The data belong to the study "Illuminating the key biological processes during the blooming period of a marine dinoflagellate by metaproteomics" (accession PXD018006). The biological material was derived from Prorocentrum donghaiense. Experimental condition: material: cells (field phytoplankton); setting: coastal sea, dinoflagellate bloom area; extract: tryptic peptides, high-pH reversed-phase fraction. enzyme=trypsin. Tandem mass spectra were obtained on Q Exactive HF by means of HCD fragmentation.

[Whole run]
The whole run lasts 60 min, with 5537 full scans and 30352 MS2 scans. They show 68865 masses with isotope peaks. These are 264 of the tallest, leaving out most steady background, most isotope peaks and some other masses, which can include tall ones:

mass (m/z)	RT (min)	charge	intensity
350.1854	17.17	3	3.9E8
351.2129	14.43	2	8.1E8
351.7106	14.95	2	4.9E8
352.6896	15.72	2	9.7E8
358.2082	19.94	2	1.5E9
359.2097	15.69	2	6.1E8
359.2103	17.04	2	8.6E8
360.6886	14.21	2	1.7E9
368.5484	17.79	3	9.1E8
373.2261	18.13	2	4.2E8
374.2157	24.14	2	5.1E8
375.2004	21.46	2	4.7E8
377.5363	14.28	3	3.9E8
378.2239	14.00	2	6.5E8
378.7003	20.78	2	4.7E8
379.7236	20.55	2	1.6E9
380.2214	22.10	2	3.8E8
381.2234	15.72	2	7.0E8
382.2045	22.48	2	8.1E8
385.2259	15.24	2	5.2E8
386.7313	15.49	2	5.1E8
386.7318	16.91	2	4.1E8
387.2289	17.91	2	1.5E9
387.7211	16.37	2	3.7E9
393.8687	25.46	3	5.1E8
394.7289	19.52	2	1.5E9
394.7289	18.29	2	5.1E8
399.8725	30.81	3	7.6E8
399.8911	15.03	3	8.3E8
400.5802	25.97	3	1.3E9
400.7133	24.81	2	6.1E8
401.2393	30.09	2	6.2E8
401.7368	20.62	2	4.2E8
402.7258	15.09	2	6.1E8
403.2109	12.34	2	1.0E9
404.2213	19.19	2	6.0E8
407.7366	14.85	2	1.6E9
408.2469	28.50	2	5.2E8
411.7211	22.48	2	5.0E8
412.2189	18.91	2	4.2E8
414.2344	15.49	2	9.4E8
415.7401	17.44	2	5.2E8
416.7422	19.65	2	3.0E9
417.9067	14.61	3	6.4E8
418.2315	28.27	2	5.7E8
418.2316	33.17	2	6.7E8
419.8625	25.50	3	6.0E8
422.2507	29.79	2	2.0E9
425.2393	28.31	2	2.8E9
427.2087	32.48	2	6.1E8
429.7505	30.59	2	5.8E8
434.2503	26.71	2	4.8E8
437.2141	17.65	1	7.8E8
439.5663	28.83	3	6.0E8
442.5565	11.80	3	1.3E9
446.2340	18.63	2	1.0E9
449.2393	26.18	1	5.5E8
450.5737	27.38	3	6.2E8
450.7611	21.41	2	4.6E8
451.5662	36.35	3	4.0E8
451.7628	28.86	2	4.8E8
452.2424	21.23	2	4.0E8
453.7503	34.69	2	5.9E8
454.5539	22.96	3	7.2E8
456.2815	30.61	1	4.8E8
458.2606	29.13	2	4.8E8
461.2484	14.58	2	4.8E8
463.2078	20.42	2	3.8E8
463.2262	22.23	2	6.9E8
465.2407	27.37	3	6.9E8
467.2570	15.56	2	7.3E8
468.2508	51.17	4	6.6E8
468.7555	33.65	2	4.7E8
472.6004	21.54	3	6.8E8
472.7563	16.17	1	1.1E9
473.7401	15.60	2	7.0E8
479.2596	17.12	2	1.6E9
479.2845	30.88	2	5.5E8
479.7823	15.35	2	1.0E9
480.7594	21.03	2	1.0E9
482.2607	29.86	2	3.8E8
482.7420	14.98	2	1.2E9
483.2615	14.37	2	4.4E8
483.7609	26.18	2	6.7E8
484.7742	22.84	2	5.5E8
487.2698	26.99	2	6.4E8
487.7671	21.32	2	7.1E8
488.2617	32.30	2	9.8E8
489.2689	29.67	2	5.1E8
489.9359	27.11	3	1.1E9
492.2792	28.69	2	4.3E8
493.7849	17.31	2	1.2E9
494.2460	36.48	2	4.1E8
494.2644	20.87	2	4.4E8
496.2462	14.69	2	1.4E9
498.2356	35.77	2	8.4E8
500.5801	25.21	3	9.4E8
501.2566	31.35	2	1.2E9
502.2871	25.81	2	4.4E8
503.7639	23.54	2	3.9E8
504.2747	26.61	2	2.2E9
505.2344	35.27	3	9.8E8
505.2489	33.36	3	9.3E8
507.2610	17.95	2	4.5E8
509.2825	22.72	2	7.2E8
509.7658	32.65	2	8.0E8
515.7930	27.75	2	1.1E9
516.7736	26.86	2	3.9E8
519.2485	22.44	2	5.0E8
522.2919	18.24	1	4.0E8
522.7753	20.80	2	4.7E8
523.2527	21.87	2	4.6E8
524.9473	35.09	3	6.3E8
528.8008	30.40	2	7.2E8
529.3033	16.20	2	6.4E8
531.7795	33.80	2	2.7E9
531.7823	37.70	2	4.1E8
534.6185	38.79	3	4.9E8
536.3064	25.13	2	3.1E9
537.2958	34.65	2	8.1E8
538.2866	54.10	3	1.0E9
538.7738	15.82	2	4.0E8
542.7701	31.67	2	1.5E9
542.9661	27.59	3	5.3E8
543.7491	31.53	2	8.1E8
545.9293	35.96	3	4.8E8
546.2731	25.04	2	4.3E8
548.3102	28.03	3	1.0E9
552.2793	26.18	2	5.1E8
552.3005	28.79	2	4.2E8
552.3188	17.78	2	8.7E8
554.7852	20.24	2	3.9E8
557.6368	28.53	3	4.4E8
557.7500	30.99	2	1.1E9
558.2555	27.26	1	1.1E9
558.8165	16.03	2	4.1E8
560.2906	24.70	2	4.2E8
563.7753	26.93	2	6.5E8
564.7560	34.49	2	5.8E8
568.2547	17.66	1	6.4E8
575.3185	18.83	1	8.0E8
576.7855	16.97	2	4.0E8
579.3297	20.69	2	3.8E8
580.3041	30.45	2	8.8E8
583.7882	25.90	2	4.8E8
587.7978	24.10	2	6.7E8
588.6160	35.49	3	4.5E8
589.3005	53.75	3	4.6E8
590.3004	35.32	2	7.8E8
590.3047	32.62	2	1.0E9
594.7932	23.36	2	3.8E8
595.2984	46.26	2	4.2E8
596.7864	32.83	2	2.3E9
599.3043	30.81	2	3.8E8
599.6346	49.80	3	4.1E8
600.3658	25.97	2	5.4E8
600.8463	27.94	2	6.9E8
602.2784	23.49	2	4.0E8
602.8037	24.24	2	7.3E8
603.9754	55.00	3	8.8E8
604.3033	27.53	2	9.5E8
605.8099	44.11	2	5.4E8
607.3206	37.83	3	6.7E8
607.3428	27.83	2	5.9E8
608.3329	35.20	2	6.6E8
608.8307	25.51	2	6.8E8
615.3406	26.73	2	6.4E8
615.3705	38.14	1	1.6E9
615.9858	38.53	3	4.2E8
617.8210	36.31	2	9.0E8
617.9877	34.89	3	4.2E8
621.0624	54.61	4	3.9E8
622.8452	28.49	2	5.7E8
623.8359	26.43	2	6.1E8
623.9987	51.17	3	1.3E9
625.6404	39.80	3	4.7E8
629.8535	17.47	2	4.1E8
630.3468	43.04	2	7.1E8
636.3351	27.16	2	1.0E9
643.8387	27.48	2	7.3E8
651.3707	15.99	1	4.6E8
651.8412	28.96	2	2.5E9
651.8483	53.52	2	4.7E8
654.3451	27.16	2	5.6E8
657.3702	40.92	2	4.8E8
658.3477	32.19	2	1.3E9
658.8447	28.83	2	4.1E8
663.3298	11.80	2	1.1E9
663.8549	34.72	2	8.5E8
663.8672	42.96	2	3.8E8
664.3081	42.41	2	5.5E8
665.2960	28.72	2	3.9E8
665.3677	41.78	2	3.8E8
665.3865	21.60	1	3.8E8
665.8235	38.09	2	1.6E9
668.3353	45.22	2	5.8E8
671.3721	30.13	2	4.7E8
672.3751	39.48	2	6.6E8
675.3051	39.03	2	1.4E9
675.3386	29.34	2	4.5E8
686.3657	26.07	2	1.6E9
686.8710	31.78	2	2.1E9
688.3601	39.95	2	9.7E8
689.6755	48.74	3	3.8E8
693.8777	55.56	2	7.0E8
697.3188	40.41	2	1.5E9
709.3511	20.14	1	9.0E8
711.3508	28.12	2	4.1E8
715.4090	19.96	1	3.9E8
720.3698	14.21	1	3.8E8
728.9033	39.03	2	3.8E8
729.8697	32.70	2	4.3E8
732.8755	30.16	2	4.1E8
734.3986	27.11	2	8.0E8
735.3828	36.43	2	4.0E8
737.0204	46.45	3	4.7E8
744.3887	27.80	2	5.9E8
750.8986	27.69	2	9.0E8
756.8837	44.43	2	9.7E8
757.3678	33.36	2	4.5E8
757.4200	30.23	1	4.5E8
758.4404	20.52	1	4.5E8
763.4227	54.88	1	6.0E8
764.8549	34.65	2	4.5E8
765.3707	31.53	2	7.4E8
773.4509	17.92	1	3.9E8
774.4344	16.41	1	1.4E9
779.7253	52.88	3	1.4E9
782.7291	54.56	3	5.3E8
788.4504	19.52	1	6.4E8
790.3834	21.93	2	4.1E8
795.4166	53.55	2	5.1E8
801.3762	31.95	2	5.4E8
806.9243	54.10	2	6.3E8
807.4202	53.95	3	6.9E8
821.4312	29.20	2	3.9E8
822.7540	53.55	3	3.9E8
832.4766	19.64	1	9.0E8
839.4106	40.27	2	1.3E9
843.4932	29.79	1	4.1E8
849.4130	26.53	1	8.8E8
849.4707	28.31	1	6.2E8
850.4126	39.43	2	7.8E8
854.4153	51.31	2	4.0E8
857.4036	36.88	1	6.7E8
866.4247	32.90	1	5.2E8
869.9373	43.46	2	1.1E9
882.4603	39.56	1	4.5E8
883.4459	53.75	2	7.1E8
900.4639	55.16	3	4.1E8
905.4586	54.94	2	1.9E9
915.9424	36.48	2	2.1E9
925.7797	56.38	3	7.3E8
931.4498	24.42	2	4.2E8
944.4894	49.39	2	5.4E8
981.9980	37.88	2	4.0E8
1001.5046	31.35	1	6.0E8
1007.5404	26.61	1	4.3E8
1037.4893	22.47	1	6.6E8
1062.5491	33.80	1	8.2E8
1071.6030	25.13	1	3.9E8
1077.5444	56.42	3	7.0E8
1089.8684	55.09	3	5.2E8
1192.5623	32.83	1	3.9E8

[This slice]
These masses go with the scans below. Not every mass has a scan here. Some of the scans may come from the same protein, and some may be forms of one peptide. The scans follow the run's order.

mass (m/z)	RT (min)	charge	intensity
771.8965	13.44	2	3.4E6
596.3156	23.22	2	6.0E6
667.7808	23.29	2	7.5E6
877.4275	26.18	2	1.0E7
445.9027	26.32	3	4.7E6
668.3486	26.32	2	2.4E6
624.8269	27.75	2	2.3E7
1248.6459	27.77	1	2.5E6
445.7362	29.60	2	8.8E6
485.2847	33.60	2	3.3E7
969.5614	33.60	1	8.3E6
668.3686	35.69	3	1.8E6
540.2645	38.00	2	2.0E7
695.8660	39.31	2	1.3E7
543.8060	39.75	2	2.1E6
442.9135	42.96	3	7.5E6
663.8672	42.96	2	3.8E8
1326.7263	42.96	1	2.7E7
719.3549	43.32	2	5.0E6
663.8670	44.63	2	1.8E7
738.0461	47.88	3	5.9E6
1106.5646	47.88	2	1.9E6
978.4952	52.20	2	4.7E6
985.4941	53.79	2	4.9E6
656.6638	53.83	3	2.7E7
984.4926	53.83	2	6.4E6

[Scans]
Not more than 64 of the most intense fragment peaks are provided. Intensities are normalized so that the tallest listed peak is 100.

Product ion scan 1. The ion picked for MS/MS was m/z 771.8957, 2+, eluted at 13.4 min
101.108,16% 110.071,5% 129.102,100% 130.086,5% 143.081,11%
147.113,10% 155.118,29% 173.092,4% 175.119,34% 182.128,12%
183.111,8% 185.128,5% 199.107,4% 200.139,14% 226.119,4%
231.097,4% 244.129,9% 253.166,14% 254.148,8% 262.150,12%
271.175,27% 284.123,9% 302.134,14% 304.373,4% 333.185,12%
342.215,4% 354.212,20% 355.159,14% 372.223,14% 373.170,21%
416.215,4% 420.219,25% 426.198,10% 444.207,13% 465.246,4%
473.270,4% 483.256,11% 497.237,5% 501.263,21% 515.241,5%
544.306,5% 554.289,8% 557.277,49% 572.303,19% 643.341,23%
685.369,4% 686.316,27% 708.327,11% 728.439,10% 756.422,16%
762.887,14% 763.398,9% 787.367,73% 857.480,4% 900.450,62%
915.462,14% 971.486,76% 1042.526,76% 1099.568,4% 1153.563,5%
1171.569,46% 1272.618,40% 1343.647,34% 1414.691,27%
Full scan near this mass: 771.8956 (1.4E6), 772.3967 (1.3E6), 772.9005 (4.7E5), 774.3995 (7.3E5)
Fragment annotation: y9 at 971.486, y10 at 1042.526, y7 at 787.367, y8 at 900.450, y11 at 1171.569, y12 at 1272.618, y1 at 175.119, y13 at 1343.647, y14 at 1414.691, b3 at 271.175, b7 at 643.341, b5 at 501.263, internal AATE at 373.170, b4-H2O at 354.212, b6 at 572.303, a1 at 101.108, b8 at 756.422, b4 at 372.223, internal ATE at 302.134, b3-H2O at 253.166, precursor-H2O^2 at 762.887, b2 at 200.139, y3 at 333.185, y2 at 262.150, b2-H2O at 182.128, b5-H2O at 483.256, internal AA at 143.081, internal ATE-H2O at 284.123, internal AAT at 244.129, b6-H2O at 554.289, b3-NH3 at 254.148, b2-NH3 at 183.111, Imm-H at 110.071, internal AL at 185.128, y11-H2O at 1153.563, a6 at 544.306, internal TE at 231.097, a5 at 473.270, internal AT at 173.092, internal AAT-H2O at 226.119
Peptide call: KAATEAALAEH[+15.9949]TASR (confidence 0.70)
From: Uncharacterized protein (PCOR1329_LOCUS36283, A0ABN9T7B2, Prorocentrum cordatum), if the peptide is right

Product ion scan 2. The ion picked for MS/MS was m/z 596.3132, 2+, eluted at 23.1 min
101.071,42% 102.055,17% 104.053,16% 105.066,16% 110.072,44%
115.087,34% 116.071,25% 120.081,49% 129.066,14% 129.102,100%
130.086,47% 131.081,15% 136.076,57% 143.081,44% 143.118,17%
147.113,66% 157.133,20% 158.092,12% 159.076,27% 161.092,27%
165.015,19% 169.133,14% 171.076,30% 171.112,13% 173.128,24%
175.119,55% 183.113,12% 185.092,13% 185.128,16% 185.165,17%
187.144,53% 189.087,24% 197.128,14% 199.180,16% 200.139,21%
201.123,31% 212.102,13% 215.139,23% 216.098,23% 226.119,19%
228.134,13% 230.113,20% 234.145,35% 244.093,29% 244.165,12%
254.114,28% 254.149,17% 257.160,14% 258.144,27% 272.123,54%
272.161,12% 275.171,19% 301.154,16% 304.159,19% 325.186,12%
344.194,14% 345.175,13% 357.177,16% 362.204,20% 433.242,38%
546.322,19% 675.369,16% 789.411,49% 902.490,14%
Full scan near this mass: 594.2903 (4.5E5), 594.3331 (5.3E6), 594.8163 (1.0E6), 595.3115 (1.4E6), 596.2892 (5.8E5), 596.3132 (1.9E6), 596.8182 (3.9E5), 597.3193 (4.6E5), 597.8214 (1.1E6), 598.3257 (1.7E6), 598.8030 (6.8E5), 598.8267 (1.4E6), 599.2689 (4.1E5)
Fragment annotation: y1-H2O at 129.102, y1 at 147.113, b3-H2O at 272.123, y7 at 789.411, y1-NH3 at 130.086, Imm-Q at 101.071, y4 at 433.242, y2 at 234.145, b2-H2O at 171.076, a2 at 161.092, b2 at 189.087, y3 at 362.204, y5 at 546.322, Imm-E at 102.055, y6 at 675.369, internal LNE at 357.177, y3-H2O at 344.194, y8 at 902.490, y3-NH3 at 345.175
Peptide call: STTLNEIAQSK (confidence 0.99)
From: Band 7 domain-containing protein (PCOR1329_LOCUS68677, A0ABN9WM66, Prorocentrum cordatum)

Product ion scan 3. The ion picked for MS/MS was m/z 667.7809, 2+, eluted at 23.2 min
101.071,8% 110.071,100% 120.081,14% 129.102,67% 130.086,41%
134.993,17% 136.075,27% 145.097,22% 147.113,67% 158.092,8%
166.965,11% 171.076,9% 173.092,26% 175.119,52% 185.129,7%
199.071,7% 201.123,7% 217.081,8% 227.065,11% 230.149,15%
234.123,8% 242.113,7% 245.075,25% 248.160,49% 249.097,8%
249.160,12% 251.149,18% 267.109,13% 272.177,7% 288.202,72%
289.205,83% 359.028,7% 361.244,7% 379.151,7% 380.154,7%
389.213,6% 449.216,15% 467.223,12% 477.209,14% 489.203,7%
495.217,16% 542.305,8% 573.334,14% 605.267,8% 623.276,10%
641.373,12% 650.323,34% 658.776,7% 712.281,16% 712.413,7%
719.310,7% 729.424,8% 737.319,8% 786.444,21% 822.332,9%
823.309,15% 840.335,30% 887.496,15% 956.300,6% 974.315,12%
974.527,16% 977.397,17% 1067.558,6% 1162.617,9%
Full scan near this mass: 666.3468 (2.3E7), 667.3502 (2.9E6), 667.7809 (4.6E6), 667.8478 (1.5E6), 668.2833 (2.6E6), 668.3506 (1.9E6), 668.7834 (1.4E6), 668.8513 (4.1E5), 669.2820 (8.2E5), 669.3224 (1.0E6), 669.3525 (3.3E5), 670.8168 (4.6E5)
Fragment annotation: none made
Peptide call: unknown

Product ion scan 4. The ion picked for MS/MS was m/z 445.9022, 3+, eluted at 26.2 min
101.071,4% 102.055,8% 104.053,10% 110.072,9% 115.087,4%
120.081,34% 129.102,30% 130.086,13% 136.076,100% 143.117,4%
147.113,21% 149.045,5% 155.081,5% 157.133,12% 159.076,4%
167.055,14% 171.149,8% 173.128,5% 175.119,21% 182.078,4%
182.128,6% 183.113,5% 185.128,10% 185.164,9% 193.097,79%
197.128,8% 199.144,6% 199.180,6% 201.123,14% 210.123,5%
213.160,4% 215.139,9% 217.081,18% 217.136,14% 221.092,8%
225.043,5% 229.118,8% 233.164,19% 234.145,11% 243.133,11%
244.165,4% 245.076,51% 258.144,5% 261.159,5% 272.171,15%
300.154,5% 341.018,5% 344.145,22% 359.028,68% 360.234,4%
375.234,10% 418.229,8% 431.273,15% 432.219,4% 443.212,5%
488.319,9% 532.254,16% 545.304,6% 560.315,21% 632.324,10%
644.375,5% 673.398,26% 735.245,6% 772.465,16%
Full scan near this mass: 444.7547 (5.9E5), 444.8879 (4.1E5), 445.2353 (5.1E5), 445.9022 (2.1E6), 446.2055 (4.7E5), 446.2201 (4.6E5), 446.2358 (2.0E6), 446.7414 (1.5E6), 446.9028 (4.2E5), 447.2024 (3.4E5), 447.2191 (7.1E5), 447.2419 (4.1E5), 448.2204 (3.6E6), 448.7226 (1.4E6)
Fragment annotation: Imm-Y at 136.076, a2 at 193.097, y1-H2O at 129.102, y6 at 673.398, internal DEV at 344.145, y1 at 147.113, y5 at 560.315, y7 at 772.465, y4 at 431.273, y1-NH3 at 130.086, Imm-E at 102.055, b2 at 221.092, internal DEVV at 443.212, y3 at 360.234
Peptide call: GYDEVVLEAGRK (confidence 0.99)
From: Acetyl-CoA carboxylase (PCOR1329_LOCUS80210, A0ABN9XVH8, Prorocentrum cordatum)

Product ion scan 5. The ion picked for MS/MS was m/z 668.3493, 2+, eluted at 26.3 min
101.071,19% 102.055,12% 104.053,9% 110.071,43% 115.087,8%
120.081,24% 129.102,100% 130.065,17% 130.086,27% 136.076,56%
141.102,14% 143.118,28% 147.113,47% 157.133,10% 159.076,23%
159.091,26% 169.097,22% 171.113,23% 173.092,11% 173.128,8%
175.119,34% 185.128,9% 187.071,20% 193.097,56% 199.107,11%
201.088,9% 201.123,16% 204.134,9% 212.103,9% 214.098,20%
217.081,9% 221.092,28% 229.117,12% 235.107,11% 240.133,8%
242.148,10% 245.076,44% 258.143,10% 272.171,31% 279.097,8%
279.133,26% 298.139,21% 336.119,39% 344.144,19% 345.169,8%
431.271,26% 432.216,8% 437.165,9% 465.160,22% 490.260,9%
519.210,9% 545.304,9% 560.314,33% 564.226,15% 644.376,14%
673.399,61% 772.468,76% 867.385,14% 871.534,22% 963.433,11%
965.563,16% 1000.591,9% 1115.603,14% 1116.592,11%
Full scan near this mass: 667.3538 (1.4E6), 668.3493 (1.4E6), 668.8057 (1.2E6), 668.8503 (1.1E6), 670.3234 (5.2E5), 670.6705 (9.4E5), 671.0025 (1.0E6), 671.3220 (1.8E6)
Same neutral mass as scan 4, at another charge and at about the same time. Recurring here: that scan's b2, y1, y4, y5, y6 and y7.
Fragment annotation: y1-H2O at 129.102, y7 at 772.468, y6 at 673.399, Imm-Y at 136.076, a2 at 193.097, y1 at 147.113, b3 at 336.119, y5 at 560.314, b2 at 221.092, y1-NH3 at 130.086, y4 at 431.271, y8 at 871.534, b4 at 465.160, internal DEV at 344.144, b5 at 564.226, y10 at 1115.603, Imm-E at 102.055, a4 at 437.165
Peptide call: GYDEVVLEAGRK (confidence 0.99)
From: Acetyl-CoA carboxylase (PCOR1329_LOCUS80210, A0ABN9XVH8, Prorocentrum cordatum)

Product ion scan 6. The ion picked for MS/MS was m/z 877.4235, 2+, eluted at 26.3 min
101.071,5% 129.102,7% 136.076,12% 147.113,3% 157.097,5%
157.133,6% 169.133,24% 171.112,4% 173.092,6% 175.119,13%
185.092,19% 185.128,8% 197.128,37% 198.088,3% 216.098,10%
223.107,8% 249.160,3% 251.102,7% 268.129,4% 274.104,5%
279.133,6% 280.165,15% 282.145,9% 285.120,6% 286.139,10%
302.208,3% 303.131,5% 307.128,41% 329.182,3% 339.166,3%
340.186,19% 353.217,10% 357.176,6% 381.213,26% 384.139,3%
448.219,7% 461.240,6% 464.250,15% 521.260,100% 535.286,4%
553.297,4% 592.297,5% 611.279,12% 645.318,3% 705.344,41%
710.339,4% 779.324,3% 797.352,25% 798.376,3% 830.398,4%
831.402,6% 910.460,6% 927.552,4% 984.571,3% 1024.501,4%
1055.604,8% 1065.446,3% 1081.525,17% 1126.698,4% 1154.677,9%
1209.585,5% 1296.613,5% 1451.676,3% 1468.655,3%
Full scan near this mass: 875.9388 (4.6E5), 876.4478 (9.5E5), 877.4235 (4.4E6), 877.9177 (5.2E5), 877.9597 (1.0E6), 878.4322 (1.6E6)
Fragment annotation: y10 at 1081.525, y1 at 175.119, y5 at 611.279, Imm-Y at 136.076, b2 at 185.128, y4 at 448.219, a2 at 157.133, y8 at 910.460, y12 at 1296.613, y11 at 1209.585, Imm-Q at 101.071, y9 at 1024.501, y6 at 710.339, y14 at 1468.655
Peptide call: LATGDSQGNLSVYSADR (confidence 0.90)
From: Peroxin-7 (PCOR1329_LOCUS16274, A0ABN9R0V8, Prorocentrum cordatum)

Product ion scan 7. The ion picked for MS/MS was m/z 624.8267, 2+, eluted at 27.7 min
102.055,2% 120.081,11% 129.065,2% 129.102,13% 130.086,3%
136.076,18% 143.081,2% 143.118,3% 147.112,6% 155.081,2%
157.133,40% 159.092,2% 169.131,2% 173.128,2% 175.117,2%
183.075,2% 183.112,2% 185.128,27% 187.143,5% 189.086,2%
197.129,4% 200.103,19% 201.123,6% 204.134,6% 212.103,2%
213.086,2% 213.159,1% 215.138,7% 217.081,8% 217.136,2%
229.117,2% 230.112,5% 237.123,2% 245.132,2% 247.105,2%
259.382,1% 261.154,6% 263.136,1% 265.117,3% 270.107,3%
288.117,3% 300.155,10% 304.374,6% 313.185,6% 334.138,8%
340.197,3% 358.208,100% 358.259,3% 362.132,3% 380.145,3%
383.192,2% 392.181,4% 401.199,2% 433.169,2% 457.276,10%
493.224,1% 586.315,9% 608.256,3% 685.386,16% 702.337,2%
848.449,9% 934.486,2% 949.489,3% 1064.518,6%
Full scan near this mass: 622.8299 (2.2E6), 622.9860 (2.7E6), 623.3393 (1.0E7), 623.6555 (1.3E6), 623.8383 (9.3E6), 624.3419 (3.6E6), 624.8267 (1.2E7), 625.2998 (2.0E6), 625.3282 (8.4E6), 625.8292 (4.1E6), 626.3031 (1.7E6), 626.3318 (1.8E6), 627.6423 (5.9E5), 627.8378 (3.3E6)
Fragment annotation: y4 at 358.208, a2 at 157.133, b2 at 185.128, Imm-Y at 136.076, y7 at 685.386, y1-H2O at 129.102, y5 at 457.276, b3 at 300.155, y8 at 848.449, y6 at 586.315, internal DT at 217.081, y1 at 147.112, y10 at 1064.518, internal VE-CO at 201.123, y2 at 204.134, y3 at 261.154, internal VP at 197.129, internal YVE at 392.181, y4-H2O at 340.197, internal DTY-H2O at 362.132, internal TY at 265.117, internal ADT at 288.117, internal ADT-H2O at 270.107, y1-NH3 at 130.086, internal DTY at 380.145, y9 at 949.489, internal VE at 229.117, internal TY-CO at 237.123, internal DT-CO at 189.086, b4-H2O at 383.192, internal PG at 155.081, internal PGG at 212.103, b4 at 401.199, internal VP-CO at 169.131, Imm-E at 102.055, internal TY-H2O at 247.105, internal TYVE at 493.224, internal YV at 263.136
Peptide call: LADTYVEVPGGK (confidence 0.99)
From: Acetyl-CoA carboxylase (PCOR1329_LOCUS80210, A0ABN9XVH8, Prorocentrum cordatum)

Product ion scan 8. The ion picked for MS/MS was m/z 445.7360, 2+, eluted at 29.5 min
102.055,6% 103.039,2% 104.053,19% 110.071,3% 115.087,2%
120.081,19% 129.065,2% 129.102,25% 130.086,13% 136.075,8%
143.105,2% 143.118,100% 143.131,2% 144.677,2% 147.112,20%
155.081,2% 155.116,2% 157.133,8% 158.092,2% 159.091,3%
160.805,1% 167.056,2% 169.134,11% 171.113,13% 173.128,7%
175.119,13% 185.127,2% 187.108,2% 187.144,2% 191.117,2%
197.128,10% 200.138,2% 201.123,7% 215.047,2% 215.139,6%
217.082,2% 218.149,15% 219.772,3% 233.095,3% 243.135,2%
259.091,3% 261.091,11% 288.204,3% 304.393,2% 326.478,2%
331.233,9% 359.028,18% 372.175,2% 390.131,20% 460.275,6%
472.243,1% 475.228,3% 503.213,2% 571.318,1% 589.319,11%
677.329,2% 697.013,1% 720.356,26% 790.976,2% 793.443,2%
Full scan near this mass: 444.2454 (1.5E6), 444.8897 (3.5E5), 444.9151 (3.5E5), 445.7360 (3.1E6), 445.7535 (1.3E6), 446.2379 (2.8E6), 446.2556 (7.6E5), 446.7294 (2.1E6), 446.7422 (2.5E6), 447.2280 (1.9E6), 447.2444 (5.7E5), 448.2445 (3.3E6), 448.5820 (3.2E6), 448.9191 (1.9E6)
Fragment annotation: a2 at 143.118, y6 at 720.356, y1-H2O at 129.102, internal MEE at 390.131, y1 at 147.112, Imm-M at 104.053, y2 at 218.149, y1-NH3 at 130.086, b2 at 171.113, y5 at 589.319, internal ME at 261.091, y3 at 331.233, internal IA-CO at 157.133, y2-NH3 at 201.123, y4 at 460.275, internal EI-CO at 215.139, Imm-E at 102.055, internal ME-CO at 233.095, internal EE at 259.091, internal EEI at 372.175, y2-H2O at 200.138, internal EI at 243.135, internal IMEE at 503.213, internal IA at 185.127
Peptide call: GIMEEIAK (confidence 0.95)
From: EF-hand domain-containing protein (PCOR1329_LOCUS3079, A0ABN9PHR9, Prorocentrum cordatum)

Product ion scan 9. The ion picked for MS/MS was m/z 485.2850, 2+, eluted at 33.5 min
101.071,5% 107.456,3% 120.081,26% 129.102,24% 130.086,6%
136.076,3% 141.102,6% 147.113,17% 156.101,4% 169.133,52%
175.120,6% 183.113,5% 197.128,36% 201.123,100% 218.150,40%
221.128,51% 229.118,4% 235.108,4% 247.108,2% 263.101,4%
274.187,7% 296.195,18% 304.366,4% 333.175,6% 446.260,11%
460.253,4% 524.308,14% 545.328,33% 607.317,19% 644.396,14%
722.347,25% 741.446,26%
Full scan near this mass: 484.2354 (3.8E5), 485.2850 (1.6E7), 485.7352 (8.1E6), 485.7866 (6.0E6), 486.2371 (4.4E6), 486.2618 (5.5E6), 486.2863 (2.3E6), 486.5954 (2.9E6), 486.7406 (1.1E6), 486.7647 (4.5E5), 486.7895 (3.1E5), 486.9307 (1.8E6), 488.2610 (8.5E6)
Fragment annotation: a2 at 201.123, internal PV-CO at 169.133, y2 at 218.150, internal PV at 197.128, y5 at 545.328, y7 at 741.446, y1-H2O at 129.102, internal PVV at 296.195, y1 at 147.113, b5 at 524.308, y6 at 644.396, y4 at 446.260, y3 at 333.175, y1-NH3 at 130.086, b2 at 229.118
Peptide call: DIPVVLDAK (confidence 0.99)
From: Orotidine 5'-phosphate decarboxylase (PCOR1329_LOCUS42954, A0ABN9TWA4, Prorocentrum cordatum)

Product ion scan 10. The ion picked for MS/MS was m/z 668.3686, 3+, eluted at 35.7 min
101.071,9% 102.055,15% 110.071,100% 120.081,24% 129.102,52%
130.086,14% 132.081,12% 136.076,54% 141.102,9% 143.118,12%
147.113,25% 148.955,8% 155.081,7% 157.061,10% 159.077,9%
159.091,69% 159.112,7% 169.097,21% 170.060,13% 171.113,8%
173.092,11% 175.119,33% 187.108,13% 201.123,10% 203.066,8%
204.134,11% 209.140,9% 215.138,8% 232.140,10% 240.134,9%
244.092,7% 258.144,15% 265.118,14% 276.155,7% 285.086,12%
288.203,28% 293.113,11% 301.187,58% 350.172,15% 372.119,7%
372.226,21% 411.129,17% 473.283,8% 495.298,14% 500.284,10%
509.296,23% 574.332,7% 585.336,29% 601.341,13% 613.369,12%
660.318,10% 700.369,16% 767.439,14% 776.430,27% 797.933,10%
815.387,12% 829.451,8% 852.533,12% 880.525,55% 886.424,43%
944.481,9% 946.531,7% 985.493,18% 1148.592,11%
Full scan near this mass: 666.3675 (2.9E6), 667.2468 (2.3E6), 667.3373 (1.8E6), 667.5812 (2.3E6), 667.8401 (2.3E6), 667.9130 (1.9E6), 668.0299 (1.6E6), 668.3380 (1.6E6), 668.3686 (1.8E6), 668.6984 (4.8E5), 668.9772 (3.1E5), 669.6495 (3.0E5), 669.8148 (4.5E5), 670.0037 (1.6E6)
Fragment annotation: Imm-H at 110.071, b8 at 880.525, y8 at 886.424, y1 at 175.119, y5 at 585.336, y2 at 288.203, b9^2 at 509.296, y9 at 985.493, y6 at 700.369, Imm-E at 102.055, b7 at 767.439, a8 at 852.533, y7 at 815.387, b2 at 159.077
Peptide call: SALREPLLHVADDAPELR selected as M+1 (confidence 0.90)
From: Protein-serine/threonine kinase (PCOR1329_LOCUS9387, A0ABN9QAM1, Prorocentrum cordatum)

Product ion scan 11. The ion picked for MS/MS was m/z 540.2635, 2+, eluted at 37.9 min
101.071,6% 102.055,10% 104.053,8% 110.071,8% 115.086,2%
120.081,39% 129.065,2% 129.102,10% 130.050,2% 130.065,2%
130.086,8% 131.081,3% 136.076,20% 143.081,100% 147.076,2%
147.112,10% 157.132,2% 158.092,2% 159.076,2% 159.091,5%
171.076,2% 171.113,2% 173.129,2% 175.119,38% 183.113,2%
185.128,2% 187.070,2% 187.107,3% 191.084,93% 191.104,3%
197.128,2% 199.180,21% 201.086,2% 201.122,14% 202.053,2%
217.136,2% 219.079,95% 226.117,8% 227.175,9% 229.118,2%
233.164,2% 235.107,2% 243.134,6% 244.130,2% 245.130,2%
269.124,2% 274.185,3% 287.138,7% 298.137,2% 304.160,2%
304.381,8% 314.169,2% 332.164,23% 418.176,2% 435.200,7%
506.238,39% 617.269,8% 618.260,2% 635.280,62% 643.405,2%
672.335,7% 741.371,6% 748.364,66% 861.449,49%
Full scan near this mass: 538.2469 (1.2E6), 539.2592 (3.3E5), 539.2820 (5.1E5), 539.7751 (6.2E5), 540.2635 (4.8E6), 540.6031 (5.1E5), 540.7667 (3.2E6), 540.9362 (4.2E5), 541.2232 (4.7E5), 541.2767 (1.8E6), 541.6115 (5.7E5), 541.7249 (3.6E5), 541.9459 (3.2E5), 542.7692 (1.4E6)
Fragment annotation: b2 at 219.079, a2 at 191.084, y6 at 748.364, y5 at 635.280, y7 at 861.449, y4 at 506.238, y1 at 175.119, b3 at 332.164, internal LL-CO at 199.180, Imm-E at 102.055, internal LL at 227.175, Imm-M at 104.053, y5-H2O at 617.269, y2-NH3 at 287.138, y3 at 435.200, internal LE at 243.134, y2 at 304.160, internal ML-CO at 217.136, y3-NH3 at 418.176, y1-NH3 at 158.092, internal EA at 201.086, internal LEA at 314.169, y5-NH3 at 618.260, internal ML at 245.130
Peptide call: SMLLEAMER (confidence 0.99)
From: J domain-containing protein (PCOR1329_LOCUS4536, A0ABN9PQN1, Prorocentrum cordatum)

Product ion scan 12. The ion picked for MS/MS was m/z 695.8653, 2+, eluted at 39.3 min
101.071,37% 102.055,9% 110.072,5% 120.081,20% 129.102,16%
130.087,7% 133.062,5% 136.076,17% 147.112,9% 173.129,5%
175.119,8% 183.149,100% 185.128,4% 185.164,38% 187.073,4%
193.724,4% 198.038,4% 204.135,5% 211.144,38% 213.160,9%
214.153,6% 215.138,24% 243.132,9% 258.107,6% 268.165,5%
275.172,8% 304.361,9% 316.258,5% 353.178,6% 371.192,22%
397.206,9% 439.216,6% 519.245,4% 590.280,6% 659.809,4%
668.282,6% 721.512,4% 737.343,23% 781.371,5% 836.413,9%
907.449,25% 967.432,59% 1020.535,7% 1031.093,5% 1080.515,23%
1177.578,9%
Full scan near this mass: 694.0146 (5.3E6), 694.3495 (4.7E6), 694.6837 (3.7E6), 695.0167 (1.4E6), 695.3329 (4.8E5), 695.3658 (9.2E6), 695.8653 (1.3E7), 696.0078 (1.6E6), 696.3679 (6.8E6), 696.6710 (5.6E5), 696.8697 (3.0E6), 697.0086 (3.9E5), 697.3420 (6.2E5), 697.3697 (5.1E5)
Fragment annotation: Imm-Q at 101.071, y9 at 907.449, a2 at 215.138, y7 at 737.343, b3 at 371.192, Imm-F at 120.081, y1-H2O at 129.102, y1 at 147.112, Imm-E at 102.055, b2 at 243.132, y8 at 836.413, y3 at 275.172, y1-NH3 at 130.087, y10 at 1020.535, internal EAG at 258.107, b3-H2O at 353.178, y6 at 590.280, y2 at 204.135, y5 at 519.245
Peptide call: LEQLAVFADEAGK (confidence 0.99)
From: XRE family transcriptional regulator (PCOR1329_LOCUS39059, A0ABN9TH79, Prorocentrum cordatum)

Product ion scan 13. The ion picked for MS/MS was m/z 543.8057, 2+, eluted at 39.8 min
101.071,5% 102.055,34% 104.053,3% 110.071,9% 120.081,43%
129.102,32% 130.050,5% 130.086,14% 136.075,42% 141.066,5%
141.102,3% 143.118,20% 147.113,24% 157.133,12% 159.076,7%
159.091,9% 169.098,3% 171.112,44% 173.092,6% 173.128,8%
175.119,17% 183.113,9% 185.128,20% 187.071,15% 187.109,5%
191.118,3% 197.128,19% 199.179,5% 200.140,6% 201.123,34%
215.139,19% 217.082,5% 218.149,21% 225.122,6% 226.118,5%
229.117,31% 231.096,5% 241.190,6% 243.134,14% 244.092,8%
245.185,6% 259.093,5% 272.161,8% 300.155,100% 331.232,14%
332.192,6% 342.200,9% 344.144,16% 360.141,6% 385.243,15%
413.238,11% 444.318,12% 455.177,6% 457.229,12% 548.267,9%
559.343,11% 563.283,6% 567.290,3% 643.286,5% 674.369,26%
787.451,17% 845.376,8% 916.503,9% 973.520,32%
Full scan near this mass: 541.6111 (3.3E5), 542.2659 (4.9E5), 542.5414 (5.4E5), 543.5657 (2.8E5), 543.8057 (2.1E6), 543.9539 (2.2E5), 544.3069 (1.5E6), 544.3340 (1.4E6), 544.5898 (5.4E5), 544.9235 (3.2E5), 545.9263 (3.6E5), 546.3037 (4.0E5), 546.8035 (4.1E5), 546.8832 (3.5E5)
Fragment annotation: b3 at 300.155, b2 at 171.112, Imm-E at 102.055, y2-NH3 at 201.123, y9 at 973.520, y1-H2O at 129.102, internal ID at 229.117, y6 at 674.369, y1 at 147.113, y2 at 218.149, a2 at 143.118, internal LA at 185.128, internal EI-CO at 215.139, y7 at 787.451, internal IDD at 344.144, internal GE at 187.071, a4 at 385.243, y3 at 331.232, y1-NH3 at 130.086, internal EI at 243.134, internal IDDI at 457.229, internal LA-CO at 157.133, y4 at 444.318, y5 at 559.343, b4 at 413.238, internal DIL at 342.200, y8 at 916.503, a3 at 272.161, internal GE-CO at 159.076, y2-H2O at 200.140, internal EI-H2O at 225.122, b6 at 643.286
Peptide call: LGEIDDILAK (confidence 0.99)
From: Rhodanese domain-containing protein (PCOR1329_LOCUS43293, A0ABN9TXI8, Prorocentrum cordatum)

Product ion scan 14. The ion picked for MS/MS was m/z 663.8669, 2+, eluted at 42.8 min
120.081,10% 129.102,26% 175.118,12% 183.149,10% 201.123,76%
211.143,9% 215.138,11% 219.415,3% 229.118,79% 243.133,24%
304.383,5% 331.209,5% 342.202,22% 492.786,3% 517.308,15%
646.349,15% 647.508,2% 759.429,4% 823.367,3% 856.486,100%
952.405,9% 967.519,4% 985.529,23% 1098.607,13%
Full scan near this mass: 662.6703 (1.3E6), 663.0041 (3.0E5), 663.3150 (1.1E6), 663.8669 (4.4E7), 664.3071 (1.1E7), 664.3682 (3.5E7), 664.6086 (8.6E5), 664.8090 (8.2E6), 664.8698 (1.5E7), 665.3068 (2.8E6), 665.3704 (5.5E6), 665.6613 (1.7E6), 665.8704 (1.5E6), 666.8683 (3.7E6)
Fragment annotation: y8 at 856.486, b2 at 229.118, a2 at 201.123, internal IE at 243.133, y9 at 985.529, b3 at 342.202, y6 at 646.349, y5 at 517.308, y10 at 1098.607, y1 at 175.118, internal IE-CO at 215.138, internal PL-CO at 183.149, internal PL at 211.143, y3 at 331.209, y7 at 759.429, y9-H2O at 967.519
Peptide call: DLIEPLESVGVR (confidence 0.99)
From: PsbP C-terminal domain-containing protein (PCOR1329_LOCUS47698, A0ABN9UDT2, Prorocentrum cordatum)

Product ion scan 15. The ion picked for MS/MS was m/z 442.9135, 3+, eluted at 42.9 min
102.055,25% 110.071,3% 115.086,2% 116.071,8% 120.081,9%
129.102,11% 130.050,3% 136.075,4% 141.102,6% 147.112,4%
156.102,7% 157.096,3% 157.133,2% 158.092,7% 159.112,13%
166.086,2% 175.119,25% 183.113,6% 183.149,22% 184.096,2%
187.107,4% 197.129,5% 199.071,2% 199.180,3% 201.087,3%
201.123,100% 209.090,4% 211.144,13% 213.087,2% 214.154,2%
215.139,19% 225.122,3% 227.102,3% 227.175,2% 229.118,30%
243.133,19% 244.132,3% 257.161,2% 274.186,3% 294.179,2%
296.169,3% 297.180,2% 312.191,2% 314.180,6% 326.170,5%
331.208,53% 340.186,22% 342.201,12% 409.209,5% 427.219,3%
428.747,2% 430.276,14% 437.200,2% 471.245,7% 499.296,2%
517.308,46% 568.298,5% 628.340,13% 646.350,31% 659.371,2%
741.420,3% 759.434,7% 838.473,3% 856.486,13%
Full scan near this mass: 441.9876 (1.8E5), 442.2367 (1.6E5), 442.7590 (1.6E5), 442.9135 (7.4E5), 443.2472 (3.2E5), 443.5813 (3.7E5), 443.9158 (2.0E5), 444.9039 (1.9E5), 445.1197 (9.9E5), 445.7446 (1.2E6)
Same neutral mass as scan 14, in a different charge state and at about the same time. Recurring here: that scan's b2, b3, y1, y3, y5, y6, y7 and y8.
Fragment annotation: a2 at 201.123, y3 at 331.208, y5 at 517.308, y6 at 646.350, b2 at 229.118, Imm-E at 102.055, y1 at 175.119, internal PL-CO at 183.149, internal IEP at 340.186, internal IE at 243.133, internal IE-CO at 215.139, y4 at 430.276, internal PL at 211.144, y8 at 856.486, internal SV-CO at 159.112, y6-H2O at 628.340, b3 at 342.201, internal VG-CO at 129.102, y1-NH3 at 158.092, b4 at 471.245, y7 at 759.434, y3-NH3 at 314.180, b5 at 568.298, internal SV at 187.107, internal EP-H2O at 209.090, y2 at 274.186, y8-H2O at 838.473, internal EP at 227.102, internal LI-CO at 199.180, internal PLES at 427.219, internal VG at 157.096, internal IE-H2O at 225.122, y7-H2O at 741.420, y8^2 at 428.747, y5-H2O at 499.296, internal LI at 227.175, y2-NH3 at 257.161
Peptide call: DLIEPLESVGVR (confidence 0.99)
From: PsbP C-terminal domain-containing protein (PCOR1329_LOCUS47698, A0ABN9UDT2, Prorocentrum cordatum)

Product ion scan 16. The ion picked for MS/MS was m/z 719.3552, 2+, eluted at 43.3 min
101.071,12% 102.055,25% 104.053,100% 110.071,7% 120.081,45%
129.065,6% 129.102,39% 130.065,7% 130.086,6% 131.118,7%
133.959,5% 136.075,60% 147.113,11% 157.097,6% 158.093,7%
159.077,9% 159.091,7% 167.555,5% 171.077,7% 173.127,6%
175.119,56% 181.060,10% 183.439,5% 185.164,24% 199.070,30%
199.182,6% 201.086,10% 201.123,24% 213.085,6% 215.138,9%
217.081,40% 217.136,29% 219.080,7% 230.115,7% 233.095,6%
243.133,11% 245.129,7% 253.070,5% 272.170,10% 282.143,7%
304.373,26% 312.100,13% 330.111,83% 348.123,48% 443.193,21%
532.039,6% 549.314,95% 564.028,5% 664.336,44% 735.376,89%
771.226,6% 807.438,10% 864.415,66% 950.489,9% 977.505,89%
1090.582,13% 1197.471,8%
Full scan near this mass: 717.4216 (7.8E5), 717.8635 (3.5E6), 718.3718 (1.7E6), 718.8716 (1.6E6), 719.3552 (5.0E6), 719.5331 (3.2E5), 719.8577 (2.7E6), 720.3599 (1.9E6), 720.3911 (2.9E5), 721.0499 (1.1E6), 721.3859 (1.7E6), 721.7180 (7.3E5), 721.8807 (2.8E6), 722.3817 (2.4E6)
Fragment annotation: Imm-M at 104.053, y4 at 549.314, y6 at 735.376, y8 at 977.505, b3-H2O at 330.111, y7 at 864.415, y1 at 175.119, b3 at 348.123, Imm-F at 120.081, y5 at 664.336, b2 at 217.081, b2-H2O at 199.070, internal MI-CO at 217.136, a1 at 102.055, b4-H2O at 443.193, y9 at 1090.582, internal LE at 243.133, internal EA at 201.086, internal LE-CO at 215.138, internal MI at 245.129, internal SM at 219.080, y1-NH3 at 158.093
Peptide call: ESMILEAN[+0.9840]NFLR (confidence 0.98)
From: Isoleucyl-tRNA synthetase (PCOR1329_LOCUS26076, A0ABN9S303, Prorocentrum cordatum)

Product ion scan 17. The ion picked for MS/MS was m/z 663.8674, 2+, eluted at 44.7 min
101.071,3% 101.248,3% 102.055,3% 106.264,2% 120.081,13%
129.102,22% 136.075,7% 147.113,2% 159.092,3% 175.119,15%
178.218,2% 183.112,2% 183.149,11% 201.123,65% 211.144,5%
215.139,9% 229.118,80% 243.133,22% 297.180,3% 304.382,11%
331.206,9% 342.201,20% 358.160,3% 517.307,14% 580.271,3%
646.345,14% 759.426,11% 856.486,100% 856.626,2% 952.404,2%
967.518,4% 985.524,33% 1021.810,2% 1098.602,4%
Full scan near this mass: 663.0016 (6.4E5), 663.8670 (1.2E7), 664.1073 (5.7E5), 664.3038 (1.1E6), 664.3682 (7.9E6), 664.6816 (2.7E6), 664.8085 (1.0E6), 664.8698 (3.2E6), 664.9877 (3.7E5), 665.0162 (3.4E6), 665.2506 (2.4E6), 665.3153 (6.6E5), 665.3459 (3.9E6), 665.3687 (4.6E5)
The same precursor as scan 14, but 2 min later. Recurring here: that scan's y1, y3, y5, y6, y7, y8, y9 and y10.
Fragment annotation: y8 at 856.486, b2 at 229.118, a2 at 201.123, y9 at 985.524, internal IE at 243.133, b3 at 342.201, y1 at 175.119, y5 at 517.307, y6 at 646.345, internal PL-CO at 183.149, y7 at 759.426, internal IE-CO at 215.139, y3 at 331.206, internal PL at 211.144, y9-H2O at 967.518, y10 at 1098.602, Imm-E at 102.055
Peptide call: DLIEPLESVGVR (confidence 0.99)
From: PsbP C-terminal domain-containing protein (PCOR1329_LOCUS47698, A0ABN9UDT2, Prorocentrum cordatum)

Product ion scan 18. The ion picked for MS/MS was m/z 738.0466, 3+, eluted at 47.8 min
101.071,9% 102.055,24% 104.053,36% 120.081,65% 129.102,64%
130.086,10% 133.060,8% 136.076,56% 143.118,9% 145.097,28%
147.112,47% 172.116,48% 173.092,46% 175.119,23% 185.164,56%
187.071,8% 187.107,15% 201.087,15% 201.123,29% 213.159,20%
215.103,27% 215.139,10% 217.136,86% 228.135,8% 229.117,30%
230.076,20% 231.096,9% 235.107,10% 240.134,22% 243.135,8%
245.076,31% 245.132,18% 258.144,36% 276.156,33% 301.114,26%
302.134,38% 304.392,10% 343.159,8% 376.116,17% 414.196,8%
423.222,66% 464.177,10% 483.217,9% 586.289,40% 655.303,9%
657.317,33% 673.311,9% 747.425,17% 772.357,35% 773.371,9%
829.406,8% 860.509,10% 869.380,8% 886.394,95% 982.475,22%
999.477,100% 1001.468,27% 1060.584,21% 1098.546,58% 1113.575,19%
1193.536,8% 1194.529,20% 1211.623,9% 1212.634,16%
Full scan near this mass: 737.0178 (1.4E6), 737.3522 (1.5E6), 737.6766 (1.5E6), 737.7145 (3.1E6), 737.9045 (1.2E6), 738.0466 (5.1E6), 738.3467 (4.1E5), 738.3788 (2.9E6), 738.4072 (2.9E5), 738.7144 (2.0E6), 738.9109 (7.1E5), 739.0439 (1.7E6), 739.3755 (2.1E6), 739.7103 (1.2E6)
Fragment annotation: y8 at 999.477, y7 at 886.394, y3 at 423.222, Imm-F at 120.081, y1-H2O at 129.102, y9 at 1098.546, internal IV-CO at 185.164, Imm-Y at 136.076, y1 at 147.112, internal TA at 173.092, y4 at 586.289, b2 at 258.144, y6 at 772.357, y5 at 657.317, y2 at 276.156, internal LD at 229.117, internal LD-CO at 201.123, internal TA-CO at 145.097, internal NDA at 301.114, a1 at 102.055, b9-H2O at 982.475, b2-H2O at 240.134, internal ND at 230.076, internal IV at 213.159, b10 at 1113.575, b11 at 1212.634, y1-NH3 at 130.086, internal NDAY at 464.177, b4-H2O^2 at 235.107, y10 at 1211.623, internal DA at 187.071, internal IND at 343.159, internal INDA at 414.196, internal IN at 228.135
Peptide call: EKNDTALDLIVINDAYFEK selected as M+1 (confidence 0.99)
From: Pru domain-containing protein (PCOR1329_LOCUS704, A0ABN9PC97, Prorocentrum cordatum)

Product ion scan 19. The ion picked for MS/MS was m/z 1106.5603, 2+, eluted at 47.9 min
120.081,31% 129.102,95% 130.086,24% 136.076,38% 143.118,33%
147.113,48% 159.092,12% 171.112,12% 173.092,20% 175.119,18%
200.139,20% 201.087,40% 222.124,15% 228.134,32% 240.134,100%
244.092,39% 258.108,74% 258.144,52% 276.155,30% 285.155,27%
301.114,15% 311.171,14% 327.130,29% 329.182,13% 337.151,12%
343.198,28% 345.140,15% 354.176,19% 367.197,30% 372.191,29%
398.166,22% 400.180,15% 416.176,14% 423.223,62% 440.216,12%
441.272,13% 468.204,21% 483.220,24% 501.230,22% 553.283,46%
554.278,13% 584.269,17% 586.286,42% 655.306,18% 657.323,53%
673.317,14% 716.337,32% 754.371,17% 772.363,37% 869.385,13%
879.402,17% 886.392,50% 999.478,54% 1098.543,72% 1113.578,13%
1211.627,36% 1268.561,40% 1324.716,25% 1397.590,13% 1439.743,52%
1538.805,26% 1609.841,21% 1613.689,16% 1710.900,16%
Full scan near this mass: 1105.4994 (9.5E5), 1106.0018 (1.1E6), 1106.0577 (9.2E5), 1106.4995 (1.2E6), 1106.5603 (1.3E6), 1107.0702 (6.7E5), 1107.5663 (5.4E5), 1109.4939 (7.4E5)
Fragment annotation: b2-H2O at 240.134, y1-H2O at 129.102, y9 at 1098.543, y3 at 423.223, y8 at 999.478, y5 at 657.323, y12 at 1439.743, b2 at 258.144, y7 at 886.392, y1 at 147.113, y4 at 586.286, Imm-Y at 136.076, y10 at 1211.627, internal IN at 228.134, Imm-F at 120.081, y2 at 276.155, b3 at 372.191, y11 at 1324.716, y1-NH3 at 130.086, internal IN-CO at 200.139, internal TA at 173.092, b3-H2O at 354.176, b7-H2O at 754.371, internal NDA at 301.114, internal DLIV at 441.272, b10 at 1113.578
Peptide call: EKNDTALDLIVINDAYFEK selected as M+1 (confidence 0.99)
From: Pru domain-containing protein (PCOR1329_LOCUS704, A0ABN9PC97, Prorocentrum cordatum)

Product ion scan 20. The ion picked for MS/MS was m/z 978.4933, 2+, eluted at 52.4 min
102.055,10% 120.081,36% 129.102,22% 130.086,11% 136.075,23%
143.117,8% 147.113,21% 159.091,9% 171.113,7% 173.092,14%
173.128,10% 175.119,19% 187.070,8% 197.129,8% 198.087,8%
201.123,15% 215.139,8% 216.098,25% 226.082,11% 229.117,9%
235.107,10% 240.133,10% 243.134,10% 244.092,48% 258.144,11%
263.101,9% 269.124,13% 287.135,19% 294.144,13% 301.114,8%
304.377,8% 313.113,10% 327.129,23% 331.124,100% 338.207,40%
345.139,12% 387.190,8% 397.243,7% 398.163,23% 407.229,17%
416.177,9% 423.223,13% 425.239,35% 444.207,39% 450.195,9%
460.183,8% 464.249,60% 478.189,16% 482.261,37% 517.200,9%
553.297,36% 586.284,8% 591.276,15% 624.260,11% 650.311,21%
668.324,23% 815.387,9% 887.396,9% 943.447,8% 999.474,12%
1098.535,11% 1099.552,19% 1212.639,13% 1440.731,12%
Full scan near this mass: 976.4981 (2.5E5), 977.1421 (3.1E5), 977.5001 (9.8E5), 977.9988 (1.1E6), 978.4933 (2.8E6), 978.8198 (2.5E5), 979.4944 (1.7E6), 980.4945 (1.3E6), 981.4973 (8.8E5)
Fragment annotation: b3 at 331.124, Imm-F at 120.081, Imm-Y at 136.075, y1-H2O at 129.102, y1 at 147.113, y3 at 423.223, y8 at 999.474, y1-NH3 at 130.086, y9 at 1098.535, y2-H2O at 258.144, Imm-E at 102.055, b3-H2O at 313.113, y4 at 586.284, internal NDA at 301.114
Peptide call: NDTALDLIVINDAYFEK selected as M+2 (confidence 0.60)
From: Pru domain-containing protein (PCOR1329_LOCUS704, A0ABN9PC97, Prorocentrum cordatum), if the peptide is right

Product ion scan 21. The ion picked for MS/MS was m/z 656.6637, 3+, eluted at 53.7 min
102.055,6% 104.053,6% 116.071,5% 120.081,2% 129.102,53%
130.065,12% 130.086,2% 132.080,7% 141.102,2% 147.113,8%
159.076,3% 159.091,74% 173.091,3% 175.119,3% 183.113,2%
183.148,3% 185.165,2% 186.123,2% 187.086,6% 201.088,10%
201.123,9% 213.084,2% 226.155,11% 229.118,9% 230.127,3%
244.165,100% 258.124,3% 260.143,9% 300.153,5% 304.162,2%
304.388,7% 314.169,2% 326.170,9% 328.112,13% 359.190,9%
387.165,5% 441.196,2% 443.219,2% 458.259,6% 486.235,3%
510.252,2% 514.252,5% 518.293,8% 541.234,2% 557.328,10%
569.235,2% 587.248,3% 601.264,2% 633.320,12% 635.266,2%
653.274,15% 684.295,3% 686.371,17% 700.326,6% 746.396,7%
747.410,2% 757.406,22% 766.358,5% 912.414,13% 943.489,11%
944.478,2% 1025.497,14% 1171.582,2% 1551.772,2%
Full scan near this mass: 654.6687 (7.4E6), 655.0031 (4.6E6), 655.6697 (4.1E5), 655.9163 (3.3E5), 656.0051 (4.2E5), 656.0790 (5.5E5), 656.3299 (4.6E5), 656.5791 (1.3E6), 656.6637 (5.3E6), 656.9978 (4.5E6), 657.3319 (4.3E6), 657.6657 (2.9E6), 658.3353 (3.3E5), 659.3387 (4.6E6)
Fragment annotation: y2 at 244.165, Imm-W at 159.091, y1-H2O at 129.102, y7 at 757.406, y6 at 686.371, internal PDDPID at 653.274, b9 at 1025.497, b8 at 912.414, internal PDD at 328.112, y2-H2O at 226.155, y8 at 943.489, internal AE at 201.088, y5 at 557.328, internal ID-CO at 201.123, internal DPI at 326.170, y3 at 359.190, b2 at 260.143, internal ID at 229.118, y1 at 147.113, Imm-E at 102.055, Imm-M at 104.053, y4 at 458.259, internal AEV at 300.153, internal WAE at 387.165, internal DIWA at 486.235, internal WA-CO at 230.127, b5 at 587.248, internal WA at 258.124, internal AE-CO at 173.091, b6 at 684.295, internal DDPI at 441.196, y10 at 1171.582, y1-NH3 at 130.086, internal VVD at 314.169, b5-H2O at 569.235, internal PD at 213.084
Peptide call: MKPDDPIDIWAEVVDPK (confidence 0.99)
From: Isoleucyl-tRNA synthetase (PCOR1329_LOCUS26076, A0ABN9S303, Prorocentrum cordatum)

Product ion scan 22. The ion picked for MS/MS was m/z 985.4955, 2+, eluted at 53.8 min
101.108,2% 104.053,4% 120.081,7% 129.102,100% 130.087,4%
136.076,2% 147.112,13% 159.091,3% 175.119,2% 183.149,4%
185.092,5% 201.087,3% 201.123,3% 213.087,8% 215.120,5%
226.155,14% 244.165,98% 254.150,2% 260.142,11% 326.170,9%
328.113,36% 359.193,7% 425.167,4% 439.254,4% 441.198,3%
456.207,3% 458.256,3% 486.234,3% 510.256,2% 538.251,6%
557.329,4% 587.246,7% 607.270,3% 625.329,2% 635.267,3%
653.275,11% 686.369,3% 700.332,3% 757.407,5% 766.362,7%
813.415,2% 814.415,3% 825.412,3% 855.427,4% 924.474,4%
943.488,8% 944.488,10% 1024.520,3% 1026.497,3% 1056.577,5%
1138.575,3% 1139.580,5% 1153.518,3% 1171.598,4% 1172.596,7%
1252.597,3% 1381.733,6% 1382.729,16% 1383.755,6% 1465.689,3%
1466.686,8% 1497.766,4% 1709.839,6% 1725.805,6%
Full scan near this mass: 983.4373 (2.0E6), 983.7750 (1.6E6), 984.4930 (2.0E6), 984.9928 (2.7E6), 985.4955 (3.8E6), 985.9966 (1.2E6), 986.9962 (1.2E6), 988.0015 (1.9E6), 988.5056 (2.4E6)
Fragment annotation: y1-H2O at 129.102, y2 at 244.165, internal PDD at 328.113, y12 isotope at 1382.729, y2-H2O at 226.155, y1 at 147.112, b2 at 260.142, internal PDDPID at 653.275, y8 isotope at 944.488, internal DPI at 326.170, y8 at 943.488, y10 isotope at 1172.596, y3 at 359.193, b5 at 587.246, internal PDDPI at 538.251, y12 at 1381.733, y7 at 757.407, y9 at 1056.577, internal PIDI at 439.254, y10 at 1171.598, Imm-M at 104.053, y5 at 557.329, y1-NH3 at 130.087, internal PDDP at 425.167, y4 at 458.256, internal DIWA at 486.234, Imm-W at 159.091, internal DDPI at 441.198, internal KPDD at 456.207, y6 at 686.369, internal PIDIW at 625.329, Imm-K at 101.108
Peptide call: MKPDDPIDIWAEVVDPK selected as M+2 (confidence 0.99)
From: Isoleucyl-tRNA synthetase (PCOR1329_LOCUS26076, A0ABN9S303, Prorocentrum cordatum)

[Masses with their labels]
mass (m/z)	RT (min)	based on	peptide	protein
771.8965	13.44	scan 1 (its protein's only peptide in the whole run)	KAATEAALAEH[+15.9949]TASR (uncertain)	Uncharacterized protein (A0ABN9T7B2), if the peptide is right (rests on one peptide)
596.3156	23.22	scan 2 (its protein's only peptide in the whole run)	STTLNEIAQSK	Band 7 domain-containing protein (A0ABN9WM66) (rests on one peptide)
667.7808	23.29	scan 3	not assigned	-
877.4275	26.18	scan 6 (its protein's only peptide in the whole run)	LATGDSQGNLSVYSADR	Peroxin-7 (A0ABN9R0V8) (rests on one peptide)
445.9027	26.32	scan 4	GYDEVVLEAGRK	Acetyl-CoA carboxylase (A0ABN9XVH8)
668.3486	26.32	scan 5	GYDEVVLEAGRK	Acetyl-CoA carboxylase (A0ABN9XVH8)
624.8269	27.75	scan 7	LADTYVEVPGGK	Acetyl-CoA carboxylase (A0ABN9XVH8)
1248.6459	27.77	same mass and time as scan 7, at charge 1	LADTYVEVPGGK	Acetyl-CoA carboxylase (A0ABN9XVH8)
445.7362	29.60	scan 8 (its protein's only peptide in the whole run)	GIMEEIAK	EF-hand domain-containing protein (A0ABN9PHR9) (rests on one peptide)
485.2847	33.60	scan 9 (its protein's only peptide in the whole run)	DIPVVLDAK	Orotidine 5'-phosphate decarboxylase (A0ABN9TWA4) (rests on one peptide)
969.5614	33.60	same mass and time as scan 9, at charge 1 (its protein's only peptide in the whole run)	DIPVVLDAK	Orotidine 5'-phosphate decarboxylase (A0ABN9TWA4) (rests on one peptide)
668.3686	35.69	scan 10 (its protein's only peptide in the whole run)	SALREPLLHVADDAPELR selected as M+1	Protein-serine/threonine kinase (A0ABN9QAM1) (rests on one peptide)
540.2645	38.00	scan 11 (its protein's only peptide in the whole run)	SMLLEAMER	J domain-containing protein (A0ABN9PQN1) (rests on one peptide)
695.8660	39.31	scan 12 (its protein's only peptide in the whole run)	LEQLAVFADEAGK	XRE family transcriptional regulator (A0ABN9TH79) (rests on one peptide)
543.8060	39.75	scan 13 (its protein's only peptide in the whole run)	LGEIDDILAK	Rhodanese domain-containing protein (A0ABN9TXI8) (rests on one peptide)
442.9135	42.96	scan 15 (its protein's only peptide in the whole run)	DLIEPLESVGVR	PsbP C-terminal domain-containing protein (A0ABN9UDT2) (rests on one peptide)
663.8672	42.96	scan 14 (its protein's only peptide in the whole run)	DLIEPLESVGVR	PsbP C-terminal domain-containing protein (A0ABN9UDT2) (rests on one peptide)
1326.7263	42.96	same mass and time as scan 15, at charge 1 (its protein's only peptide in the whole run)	DLIEPLESVGVR	PsbP C-terminal domain-containing protein (A0ABN9UDT2) (rests on one peptide)
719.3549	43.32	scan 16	ESMILEAN[+0.9840]NFLR	Isoleucyl-tRNA synthetase (A0ABN9S303)
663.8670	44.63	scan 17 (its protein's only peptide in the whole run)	DLIEPLESVGVR	PsbP C-terminal domain-containing protein (A0ABN9UDT2) (rests on one peptide)
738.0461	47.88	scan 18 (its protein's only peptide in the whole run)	EKNDTALDLIVINDAYFEK selected as M+1	Pru domain-containing protein (A0ABN9PC97) (rests on one peptide)
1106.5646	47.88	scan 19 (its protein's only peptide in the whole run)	EKNDTALDLIVINDAYFEK selected as M+1	Pru domain-containing protein (A0ABN9PC97) (rests on one peptide)
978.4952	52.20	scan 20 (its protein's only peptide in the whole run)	NDTALDLIVINDAYFEK selected as M+2 (uncertain)	Pru domain-containing protein (A0ABN9PC97), if the peptide is right (rests on one peptide)
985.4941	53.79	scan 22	MKPDDPIDIWAEVVDPK selected as M+2	Isoleucyl-tRNA synthetase (A0ABN9S303)
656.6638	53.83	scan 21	MKPDDPIDIWAEVVDPK	Isoleucyl-tRNA synthetase (A0ABN9S303)
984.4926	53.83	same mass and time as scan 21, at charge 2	MKPDDPIDIWAEVVDPK	Isoleucyl-tRNA synthetase (A0ABN9S303)

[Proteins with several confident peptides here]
- Scans 4, 5 and 7: 2 peptides of Acetyl-CoA carboxylase (PCOR1329_LOCUS80210, A0ABN9XVH8, Prorocentrum cordatum). These scans cover residues 197-208 and 1003-1014 of its 1628 residues.
- Scans 16, 21 and 22: 2 peptides of Isoleucyl-tRNA synthetase (PCOR1329_LOCUS26076, A0ABN9S303, Prorocentrum cordatum). These scans cover residues 601-617 and 930-941 of its 965 residues.